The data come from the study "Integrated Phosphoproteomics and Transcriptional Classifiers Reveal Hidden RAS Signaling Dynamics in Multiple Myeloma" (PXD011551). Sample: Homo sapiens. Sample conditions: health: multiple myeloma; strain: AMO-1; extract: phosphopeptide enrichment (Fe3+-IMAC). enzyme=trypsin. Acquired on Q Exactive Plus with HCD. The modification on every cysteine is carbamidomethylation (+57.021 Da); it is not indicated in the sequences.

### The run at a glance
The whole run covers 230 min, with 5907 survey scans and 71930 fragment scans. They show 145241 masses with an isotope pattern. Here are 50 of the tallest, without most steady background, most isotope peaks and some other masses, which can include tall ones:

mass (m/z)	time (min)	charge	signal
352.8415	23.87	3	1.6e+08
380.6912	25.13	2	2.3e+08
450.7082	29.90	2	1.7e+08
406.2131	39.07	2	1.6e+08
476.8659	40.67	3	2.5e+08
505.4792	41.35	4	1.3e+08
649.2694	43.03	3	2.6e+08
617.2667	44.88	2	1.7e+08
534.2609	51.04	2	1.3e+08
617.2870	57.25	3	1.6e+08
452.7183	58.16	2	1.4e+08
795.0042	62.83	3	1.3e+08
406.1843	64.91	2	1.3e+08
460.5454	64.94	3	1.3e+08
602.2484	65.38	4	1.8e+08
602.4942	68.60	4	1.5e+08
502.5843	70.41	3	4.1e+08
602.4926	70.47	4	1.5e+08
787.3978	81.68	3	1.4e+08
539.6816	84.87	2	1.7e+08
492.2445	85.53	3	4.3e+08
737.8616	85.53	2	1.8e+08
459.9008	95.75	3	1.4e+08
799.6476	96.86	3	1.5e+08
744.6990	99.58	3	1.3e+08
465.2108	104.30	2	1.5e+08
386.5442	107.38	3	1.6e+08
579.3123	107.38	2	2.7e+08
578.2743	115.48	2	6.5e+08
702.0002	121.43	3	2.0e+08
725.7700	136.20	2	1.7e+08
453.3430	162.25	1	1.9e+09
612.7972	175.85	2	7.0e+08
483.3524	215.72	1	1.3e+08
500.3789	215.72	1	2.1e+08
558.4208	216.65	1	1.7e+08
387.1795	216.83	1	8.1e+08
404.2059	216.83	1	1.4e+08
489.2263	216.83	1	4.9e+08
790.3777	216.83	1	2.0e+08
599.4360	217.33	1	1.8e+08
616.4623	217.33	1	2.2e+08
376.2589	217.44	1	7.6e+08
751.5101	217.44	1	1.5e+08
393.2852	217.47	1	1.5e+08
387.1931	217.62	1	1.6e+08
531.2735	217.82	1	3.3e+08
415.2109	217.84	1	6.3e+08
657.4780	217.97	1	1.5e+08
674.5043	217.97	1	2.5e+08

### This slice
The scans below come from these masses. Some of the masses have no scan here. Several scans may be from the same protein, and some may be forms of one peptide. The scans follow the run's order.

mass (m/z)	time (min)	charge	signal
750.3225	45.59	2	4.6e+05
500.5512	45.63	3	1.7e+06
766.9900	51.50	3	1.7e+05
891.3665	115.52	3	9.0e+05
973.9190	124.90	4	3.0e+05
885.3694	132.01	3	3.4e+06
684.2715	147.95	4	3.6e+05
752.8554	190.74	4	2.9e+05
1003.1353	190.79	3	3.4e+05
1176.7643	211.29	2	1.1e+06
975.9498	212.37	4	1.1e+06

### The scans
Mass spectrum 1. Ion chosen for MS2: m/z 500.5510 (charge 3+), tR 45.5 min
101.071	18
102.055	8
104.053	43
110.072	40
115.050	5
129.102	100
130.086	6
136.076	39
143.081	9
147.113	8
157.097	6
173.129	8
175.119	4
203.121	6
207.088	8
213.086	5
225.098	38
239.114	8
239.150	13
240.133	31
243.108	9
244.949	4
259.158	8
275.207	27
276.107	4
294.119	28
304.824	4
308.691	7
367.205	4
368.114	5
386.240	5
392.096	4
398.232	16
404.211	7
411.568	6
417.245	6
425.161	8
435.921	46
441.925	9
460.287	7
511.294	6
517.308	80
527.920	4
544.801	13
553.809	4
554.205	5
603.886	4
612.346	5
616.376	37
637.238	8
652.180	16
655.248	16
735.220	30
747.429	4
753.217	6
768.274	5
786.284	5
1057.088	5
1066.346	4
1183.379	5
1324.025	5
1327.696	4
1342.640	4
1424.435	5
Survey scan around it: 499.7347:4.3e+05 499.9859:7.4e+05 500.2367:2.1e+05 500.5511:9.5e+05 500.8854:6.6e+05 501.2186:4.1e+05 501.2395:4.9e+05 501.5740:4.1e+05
Interpreted peaks:
129.102  y1-H2O
517.308  y5
104.053  M immonium
110.072  H immonium
225.098  b2
616.376  y6
735.220  b6-H2O
294.119  b3-H3PO4
275.207  y2
101.071  Q immonium
652.180  b5
655.248  b6-H3PO4
243.108  internal GGQ
102.055  E immonium
147.113  y1
259.158  y5^2
425.161  b4-H3PO4
207.088  b2-H2O
308.691  y6^2
460.287  y4
130.086  y1-NH3
157.097  internal VG
554.205  b5-H3PO4
786.284  b7-H3PO4
386.240  y3-NH3
115.050  internal GG
368.114  b6-H2O^2
213.086  b4-H3PO4^2
392.096  b3
Putative peptide: SHS[Phospho]METMVGGQKK (prob. 0.95) or S[Phospho]HSMETMVGGQKK (prob. 0.05)
Source protein: Rap1 GTPase-activating protein 2 (RAP1GAP2, Q684P5)

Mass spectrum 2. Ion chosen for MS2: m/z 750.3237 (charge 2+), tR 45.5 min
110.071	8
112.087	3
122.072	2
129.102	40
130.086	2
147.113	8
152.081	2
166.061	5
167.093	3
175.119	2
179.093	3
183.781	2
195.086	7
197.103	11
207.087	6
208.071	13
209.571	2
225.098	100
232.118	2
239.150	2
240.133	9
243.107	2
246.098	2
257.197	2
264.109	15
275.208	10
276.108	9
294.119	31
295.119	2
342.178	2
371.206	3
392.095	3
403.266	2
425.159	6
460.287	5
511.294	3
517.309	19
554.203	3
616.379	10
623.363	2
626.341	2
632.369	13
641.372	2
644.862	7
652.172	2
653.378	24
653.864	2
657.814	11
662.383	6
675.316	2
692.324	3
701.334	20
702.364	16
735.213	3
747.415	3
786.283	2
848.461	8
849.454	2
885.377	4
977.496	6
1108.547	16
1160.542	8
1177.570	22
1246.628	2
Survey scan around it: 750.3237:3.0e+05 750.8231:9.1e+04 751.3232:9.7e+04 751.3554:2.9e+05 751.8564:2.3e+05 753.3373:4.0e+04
Same neutral mass as scan 1, in a different charge state and at about the same time. Shared peaks include that scan's b2, b3, b5, y1, y2, y4, y5 and y6.
Interpreted peaks:
225.098  b2
129.102  y1-H2O
294.119  b3-H3PO4
1177.570  y11-H3PO4
701.334  p-H3PO4^2
517.309  y5
1108.547  y10
657.814  y12-H3PO4^2
197.103  a2
275.208  y2
616.379  y6
848.461  y8
147.113  y1
110.071  H immonium
425.159  b4-H3PO4
977.496  y9
207.087  b2-H2O
460.287  y4
554.203  b5-H3PO4
392.095  b3
735.213  b6-H2O
371.206  internal GGQK
747.415  y7
243.107  internal GGQ
786.283  b7-H3PO4
257.197  y2-H2O
403.266  y3
130.086  y1-NH3
652.172  b5
342.178  internal VGGQ
Putative peptide: SHS[Phospho]METMVGGQKK (prob. 0.99)
Source protein: Rap1 GTPase-activating protein 2 (RAP1GAP2, Q684P5)

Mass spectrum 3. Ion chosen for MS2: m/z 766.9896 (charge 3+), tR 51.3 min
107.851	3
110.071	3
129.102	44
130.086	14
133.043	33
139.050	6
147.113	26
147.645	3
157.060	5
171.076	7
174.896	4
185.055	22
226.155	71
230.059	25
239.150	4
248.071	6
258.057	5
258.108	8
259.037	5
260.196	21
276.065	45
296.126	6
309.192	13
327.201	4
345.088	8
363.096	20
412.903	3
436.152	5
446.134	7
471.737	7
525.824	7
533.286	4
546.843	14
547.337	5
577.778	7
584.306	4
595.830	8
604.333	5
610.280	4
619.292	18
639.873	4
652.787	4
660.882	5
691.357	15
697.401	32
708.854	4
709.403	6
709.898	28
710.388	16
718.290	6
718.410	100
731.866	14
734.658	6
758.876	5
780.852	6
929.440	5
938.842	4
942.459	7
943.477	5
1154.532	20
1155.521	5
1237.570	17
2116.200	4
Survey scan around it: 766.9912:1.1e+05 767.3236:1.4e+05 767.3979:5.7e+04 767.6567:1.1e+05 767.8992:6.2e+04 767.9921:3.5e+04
Interpreted peaks:
276.065  b2
129.102  y1-H2O
133.043  a1
147.113  y1
260.196  y2
363.096  b3
1154.532  y11
619.292  y12-H3PO4^2
1237.570  y12-H3PO4
691.357  y6
731.866  y14-H3PO4^2
130.086  y1-NH3
309.192  internal TPK-H2O
345.088  b3-H2O
446.134  b4-H2O
577.778  y11^2
471.737  y9^2
942.459  y9
780.852  y14^2
248.071  a2
258.057  b2-H2O
604.333  y5
327.201  internal TPK
110.071  H immonium
Putative peptide: CDSTSSTPKT[Phospho]PDGGHSSQEIK (prob. 0.99)
Source protein: Rap1 GTPase-activating protein 2 (RAP1GAP2, Q684P5)

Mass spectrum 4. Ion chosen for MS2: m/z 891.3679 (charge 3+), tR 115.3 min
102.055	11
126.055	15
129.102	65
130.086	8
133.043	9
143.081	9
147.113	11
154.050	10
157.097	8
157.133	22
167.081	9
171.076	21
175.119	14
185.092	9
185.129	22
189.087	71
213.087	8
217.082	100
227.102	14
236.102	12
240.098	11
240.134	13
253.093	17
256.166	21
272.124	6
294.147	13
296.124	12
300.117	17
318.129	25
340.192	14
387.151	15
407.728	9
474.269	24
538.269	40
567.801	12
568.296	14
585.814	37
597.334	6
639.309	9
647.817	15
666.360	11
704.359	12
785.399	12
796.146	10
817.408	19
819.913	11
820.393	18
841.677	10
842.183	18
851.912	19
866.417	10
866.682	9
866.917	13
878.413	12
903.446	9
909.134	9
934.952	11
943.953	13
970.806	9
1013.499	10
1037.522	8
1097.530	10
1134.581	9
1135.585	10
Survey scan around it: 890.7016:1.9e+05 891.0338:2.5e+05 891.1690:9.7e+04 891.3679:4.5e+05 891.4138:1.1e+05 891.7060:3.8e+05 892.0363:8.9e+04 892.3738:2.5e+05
Interpreted peaks:
217.082  b2
189.087  a2
129.102  y1-H2O
538.269  y4
318.129  b3
474.269  y4-CH4SO
817.408  y13^2
851.912  y14-H3PO4^2
300.117  b3-H2O
647.817  y10^2
387.151  b4-H3PO4
294.147  y2
943.953  y16-H3PO4^2
567.801  y9^2
704.359  y11^2
102.055  E immonium
147.113  y1
666.360  y5
639.309  y10-NH3^2
133.043  C(cam) immonium
130.086  y1-NH3
597.334  internal PNKEK
Putative peptide: SETS[Phospho]SNPSS[Phospho]PEICPNKEKPFM[Oxidation]K selected as M+2 (prob. 0.35) or SETSS[Phospho]NPSS[Phospho]PEICPNKEKPFM[Oxidation]K selected as M+2 (prob. 0.30) or SETSSNPS[Phospho]S[Phospho]PEICPNKEKPFM[Oxidation]K selected as M+2 (prob. 0.20)
Source protein: Rap1 GTPase-activating protein 2 (RAP1GAP2, Q684P5)

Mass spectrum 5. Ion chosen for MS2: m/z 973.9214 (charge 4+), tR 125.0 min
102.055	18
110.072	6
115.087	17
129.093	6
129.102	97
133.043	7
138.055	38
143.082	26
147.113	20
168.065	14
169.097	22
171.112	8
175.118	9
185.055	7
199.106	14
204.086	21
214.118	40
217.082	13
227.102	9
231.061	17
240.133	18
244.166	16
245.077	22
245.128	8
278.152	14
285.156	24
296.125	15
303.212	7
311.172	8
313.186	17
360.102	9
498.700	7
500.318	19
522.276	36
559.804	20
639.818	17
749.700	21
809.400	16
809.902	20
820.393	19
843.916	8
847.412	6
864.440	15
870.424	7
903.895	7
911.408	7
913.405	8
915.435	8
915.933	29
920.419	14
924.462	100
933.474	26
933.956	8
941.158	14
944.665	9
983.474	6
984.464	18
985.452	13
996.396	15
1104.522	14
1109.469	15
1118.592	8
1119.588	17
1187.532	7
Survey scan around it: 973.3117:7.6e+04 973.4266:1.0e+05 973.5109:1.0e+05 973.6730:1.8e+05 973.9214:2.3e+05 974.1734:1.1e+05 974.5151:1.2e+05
Interpreted peaks:
129.102  y1-H2O
522.276  y4
809.902  y13^2 isotope
559.804  y9^2
147.113  y1
102.055  E immonium
1119.588  y9 isotope
639.818  y10^2
809.400  y13^2
296.125  b3-H2O
996.396  b10
1109.469  b11
278.152  y2
199.106  b2
1118.592  y9
843.916  y14-H3PO4^2
171.112  a2
913.405  b18-NH3^2
133.043  C(cam) immonium
498.700  b10^2
110.072  H immonium
Putative peptide: TPDGGHSSQEIKSETSSNPS[Phospho]S[Phospho]PEICPNKEKPFMK selected as M+2 (prob. 0.20) or TPDGGHSSQEIKSETSS[Phospho]NPSS[Phospho]PEICPNKEKPFMK selected as M+2 (prob. 0.20) or TPDGGHSSQEIKS[Phospho]ETSSNPSS[Phospho]PEICPNKEKPFMK selected as M+2 (prob. 0.20) or TPDGGHSSQEIKSETS[Phospho]SNPSS[Phospho]PEICPNKEKPFMK selected as M+2 (prob. 0.15) or other (prob. 0.25)
Source protein: Rap1 GTPase-activating protein 2 (RAP1GAP2, Q684P5), if the peptide is right

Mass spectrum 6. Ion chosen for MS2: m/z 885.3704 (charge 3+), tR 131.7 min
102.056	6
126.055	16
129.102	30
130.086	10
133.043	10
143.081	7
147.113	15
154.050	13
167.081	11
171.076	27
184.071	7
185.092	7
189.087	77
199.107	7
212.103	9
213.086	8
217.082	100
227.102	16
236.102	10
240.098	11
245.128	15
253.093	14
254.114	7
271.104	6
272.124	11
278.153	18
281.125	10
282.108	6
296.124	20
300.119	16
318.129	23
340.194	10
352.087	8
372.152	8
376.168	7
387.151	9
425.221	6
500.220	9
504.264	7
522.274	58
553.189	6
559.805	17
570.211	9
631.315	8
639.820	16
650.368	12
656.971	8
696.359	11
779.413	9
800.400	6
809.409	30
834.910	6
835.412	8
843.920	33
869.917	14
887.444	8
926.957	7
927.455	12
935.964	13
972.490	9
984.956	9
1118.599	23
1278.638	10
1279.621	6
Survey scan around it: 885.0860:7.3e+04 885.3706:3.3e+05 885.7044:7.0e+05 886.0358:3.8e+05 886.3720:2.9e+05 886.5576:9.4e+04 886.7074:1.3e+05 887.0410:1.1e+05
Interpreted peaks:
217.082  b2
189.087  a2
522.274  y4
843.920  y14-H3PO4^2
129.102  y1-H2O
809.409  y13^2
318.129  b3
1118.599  y9
278.153  y2
559.805  y9^2
227.102  internal PE
300.119  b3-H2O
639.820  y10^2
245.128  internal PF
147.113  y1
935.964  y16-H3PO4^2
650.368  y5
696.359  y11^2
167.081  internal PS-H2O
133.043  C(cam) immonium
1278.638  y10
130.086  y1-NH3
500.220  internal PEIC
779.413  y6
212.103  internal NP
387.151  b4-H3PO4
984.956  y16^2
352.087  internal PSS[Phospho]
887.444  y15-H3PO4^2
185.092  internal PS
376.168  internal PFM
199.107  internal PE-CO
504.264  y4-H2O
800.400  y13-H2O^2
102.056  E immonium
425.221  y3
Putative peptide: SETS[Phospho]SNPSS[Phospho]PEICPNKEKPFMK (prob. 0.45) or SETSS[Phospho]NPSS[Phospho]PEICPNKEKPFMK (prob. 0.45) or SET[Phospho]SSNPSS[Phospho]PEICPNKEKPFMK (prob. 0.05)
Source protein: Rap1 GTPase-activating protein 2 (RAP1GAP2, Q684P5)

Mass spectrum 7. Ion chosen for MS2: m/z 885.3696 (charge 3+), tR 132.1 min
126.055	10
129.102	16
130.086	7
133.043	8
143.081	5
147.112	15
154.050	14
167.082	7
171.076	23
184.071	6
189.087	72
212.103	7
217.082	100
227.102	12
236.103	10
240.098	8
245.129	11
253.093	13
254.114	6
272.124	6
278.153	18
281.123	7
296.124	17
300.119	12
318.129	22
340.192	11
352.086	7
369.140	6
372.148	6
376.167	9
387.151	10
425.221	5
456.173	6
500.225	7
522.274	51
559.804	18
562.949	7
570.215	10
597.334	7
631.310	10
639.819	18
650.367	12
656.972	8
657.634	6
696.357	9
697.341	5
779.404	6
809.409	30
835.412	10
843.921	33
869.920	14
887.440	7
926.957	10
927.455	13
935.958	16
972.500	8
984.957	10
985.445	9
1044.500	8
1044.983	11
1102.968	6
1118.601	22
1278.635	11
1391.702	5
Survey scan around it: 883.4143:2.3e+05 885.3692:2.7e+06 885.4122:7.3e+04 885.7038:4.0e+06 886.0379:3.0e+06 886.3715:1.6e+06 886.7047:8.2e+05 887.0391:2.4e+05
Interpreted peaks:
217.082  b2
189.087  a2
522.274  y4
843.921  y14-H3PO4^2
809.409  y13^2
318.129  b3
1118.601  y9
639.819  y10^2
559.804  y9^2
278.153  y2
129.102  y1-H2O
935.958  y16-H3PO4^2
147.112  y1
650.367  y5
300.119  b3-H2O
227.102  internal PE
1278.635  y10
245.129  internal PF
387.151  b4-H3PO4
631.310  y10-NH3^2
984.957  y16^2
696.357  y11^2
376.167  internal PFM
133.043  C(cam) immonium
887.440  y15-H3PO4^2
130.086  y1-NH3
500.225  internal CPNK
212.103  internal NP
597.334  internal PNKEK
779.404  y6
425.221  y3
Putative peptide: SETS[Phospho]SNPSS[Phospho]PEICPNKEKPFMK (prob. 0.50) or SETSS[Phospho]NPSS[Phospho]PEICPNKEKPFMK (prob. 0.40)
Source protein: Rap1 GTPase-activating protein 2 (RAP1GAP2, Q684P5)

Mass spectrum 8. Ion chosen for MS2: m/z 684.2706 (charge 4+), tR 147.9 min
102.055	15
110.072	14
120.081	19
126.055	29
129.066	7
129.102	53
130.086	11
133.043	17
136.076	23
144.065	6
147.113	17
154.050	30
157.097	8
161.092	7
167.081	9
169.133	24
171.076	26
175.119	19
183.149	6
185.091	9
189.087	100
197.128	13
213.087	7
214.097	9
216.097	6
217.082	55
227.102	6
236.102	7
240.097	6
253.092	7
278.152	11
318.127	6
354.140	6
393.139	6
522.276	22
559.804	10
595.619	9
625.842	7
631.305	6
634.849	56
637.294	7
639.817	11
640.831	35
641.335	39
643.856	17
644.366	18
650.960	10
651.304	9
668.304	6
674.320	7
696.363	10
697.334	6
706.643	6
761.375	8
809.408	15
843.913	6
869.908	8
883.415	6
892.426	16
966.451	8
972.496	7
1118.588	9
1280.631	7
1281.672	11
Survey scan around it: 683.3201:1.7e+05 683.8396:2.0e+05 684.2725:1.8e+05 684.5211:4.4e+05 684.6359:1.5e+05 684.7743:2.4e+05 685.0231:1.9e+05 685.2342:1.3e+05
Interpreted peaks:
189.087  a2
217.082  b2
129.102  y1-H2O
522.276  y4
120.081  F immonium
147.113  y1
133.043  C(cam) immonium
809.408  y13^2
102.055  E immonium
130.086  y1-NH3
278.152  y2
639.817  y10^2
696.363  y11^2
559.804  y9^2
595.619  y14^3
1118.588  y9
631.305  y10-NH3^2
843.913  y14-H3PO4^2
318.127  b3
Putative peptide: SETS[Phospho]S[Phospho]NPSS[Phospho]PEICPNKEKPFMK (prob. 0.30) or SETSS[Phospho]NPS[Phospho]S[Phospho]PEICPNKEKPFMK (prob. 0.30) or SETS[Phospho]SNPS[Phospho]S[Phospho]PEICPNKEKPFMK (prob. 0.25) or other (prob. 0.15)
Source protein: Rap1 GTPase-activating protein 2 (RAP1GAP2, Q684P5), if the peptide is right

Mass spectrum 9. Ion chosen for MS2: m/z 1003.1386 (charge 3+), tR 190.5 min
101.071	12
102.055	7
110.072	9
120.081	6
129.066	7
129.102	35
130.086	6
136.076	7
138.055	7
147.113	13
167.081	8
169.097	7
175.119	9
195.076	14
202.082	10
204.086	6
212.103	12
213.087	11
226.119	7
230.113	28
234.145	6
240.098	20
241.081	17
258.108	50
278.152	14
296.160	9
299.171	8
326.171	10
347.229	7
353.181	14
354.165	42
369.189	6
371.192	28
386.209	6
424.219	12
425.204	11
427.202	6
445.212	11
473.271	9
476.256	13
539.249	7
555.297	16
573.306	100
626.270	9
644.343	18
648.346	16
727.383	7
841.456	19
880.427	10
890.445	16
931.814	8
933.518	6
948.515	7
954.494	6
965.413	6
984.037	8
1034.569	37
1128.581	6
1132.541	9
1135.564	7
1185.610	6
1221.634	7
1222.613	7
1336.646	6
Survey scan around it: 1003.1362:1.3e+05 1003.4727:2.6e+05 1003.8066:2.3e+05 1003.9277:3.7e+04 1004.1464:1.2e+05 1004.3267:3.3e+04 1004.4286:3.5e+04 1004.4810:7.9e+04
Interpreted peaks:
573.306  y5
258.108  b2
354.165  b3-NH3
1034.569  y10-H3PO4
129.102  y1-H2O
230.113  a2
371.192  b3
240.098  b2-H2O
644.343  y6
241.081  b2-NH3
555.297  y5-H2O
890.445  y16-H3PO4^2
278.152  y2
353.181  b3-H2O
476.256  y4
147.113  y1
101.071  a1
424.219  b4-H2O
425.204  b4-NH3
213.087  internal PD
326.171  internal LPD
202.082  internal NS
1132.541  y10
296.160  internal PPT
299.171  internal LAN
727.383  y7-H3PO4
169.097  internal AP
102.055  E immonium
539.249  b5-NH3
130.086  y1-NH3
427.202  internal PPTM
369.189  internal PDR
Putative peptide: QELANSSDATLPDRPLS[Phospho]PPLT[Phospho]APPTMK (prob. 0.90)
Source protein: Rap1 GTPase-activating protein 2 (RAP1GAP2, Q684P5)

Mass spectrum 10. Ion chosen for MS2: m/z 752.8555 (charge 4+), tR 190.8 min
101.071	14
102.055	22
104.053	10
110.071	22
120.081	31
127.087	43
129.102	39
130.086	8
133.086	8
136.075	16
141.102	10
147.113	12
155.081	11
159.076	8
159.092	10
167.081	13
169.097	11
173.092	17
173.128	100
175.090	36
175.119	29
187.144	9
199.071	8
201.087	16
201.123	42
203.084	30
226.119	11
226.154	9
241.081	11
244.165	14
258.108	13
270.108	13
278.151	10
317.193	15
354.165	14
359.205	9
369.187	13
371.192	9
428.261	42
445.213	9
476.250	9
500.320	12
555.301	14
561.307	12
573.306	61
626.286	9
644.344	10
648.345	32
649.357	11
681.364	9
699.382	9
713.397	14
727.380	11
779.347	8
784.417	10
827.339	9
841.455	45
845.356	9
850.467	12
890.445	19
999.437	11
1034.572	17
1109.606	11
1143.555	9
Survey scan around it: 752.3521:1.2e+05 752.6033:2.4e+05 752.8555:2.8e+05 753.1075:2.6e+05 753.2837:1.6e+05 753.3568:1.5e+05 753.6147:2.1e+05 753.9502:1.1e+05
Interpreted peaks:
573.306  y5
129.102  y1-H2O
102.055  E immonium
890.445  y16-H3PO4^2
1034.572  y10-H3PO4
101.071  a1
555.301  y5-H2O
354.165  b3-NH3
258.108  b2
369.187  internal PDR
147.113  y1
727.380  y7-H3PO4
241.081  b2-NH3
999.437  b10-H2O
644.344  y6
104.053  M immonium
278.151  y2
371.192  b3
476.250  y4
845.356  b8
130.086  y1-NH3
Putative peptide: QELANSSDATLPDRPLS[Phospho]PPLT[Phospho]APPTMK selected as M+1 (prob. 0.55) or QELANSSDAT[Phospho]LPDRPLSPPLT[Phospho]APPTMK selected as M+1 (prob. 0.10) or QELANSS[Phospho]DATLPDRPLSPPLT[Phospho]APPTMK selected as M+1 (prob. 0.10) or QELANS[Phospho]SDATLPDRPLSPPLT[Phospho]APPTMK selected as M+1 (prob. 0.05) or other (prob. 0.20)
Source protein: Rap1 GTPase-activating protein 2 (RAP1GAP2, Q684P5)

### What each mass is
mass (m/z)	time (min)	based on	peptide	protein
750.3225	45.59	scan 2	SHS[Phospho]METMVGGQKK	RAP1GAP2
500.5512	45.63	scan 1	SHS[Phospho]METMVGGQKK (site uncertain)	RAP1GAP2
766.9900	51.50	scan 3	CDSTSSTPKT[Phospho]PDGGHSSQEIK	RAP1GAP2
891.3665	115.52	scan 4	SETS[Phospho]SNPSS[Phospho]PEICPNKEKPFM[Oxidation]K selected as M+2 (site uncertain)	RAP1GAP2
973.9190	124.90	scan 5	TPDGGHSSQEIKSETSSNPS[Phospho]S[Phospho]PEICPNKEKPFMK selected as M+2 (only a guess)	RAP1GAP2, if the peptide is right
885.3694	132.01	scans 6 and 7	SETS[Phospho]SNPSS[Phospho]PEICPNKEKPFMK (site uncertain)	RAP1GAP2
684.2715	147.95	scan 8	SETS[Phospho]S[Phospho]NPSS[Phospho]PEICPNKEKPFMK (only a guess)	RAP1GAP2, if the peptide is right
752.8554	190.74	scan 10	QELANSSDATLPDRPLS[Phospho]PPLT[Phospho]APPTMK selected as M+1 (site uncertain)	RAP1GAP2
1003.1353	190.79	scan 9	QELANSSDATLPDRPLS[Phospho]PPLT[Phospho]APPTMK	RAP1GAP2
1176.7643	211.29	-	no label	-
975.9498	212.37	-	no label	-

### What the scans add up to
- Scans 1, 2, 3, 4, 6, 7, 9 and 10: 4 peptides of Rap1 GTPase-activating protein 2 (RAP1GAP2, Q684P5). These scans cover residues 29-55, 505-517 and 584-626 of its 730 residues. Scans 5 and 8 may belong here too.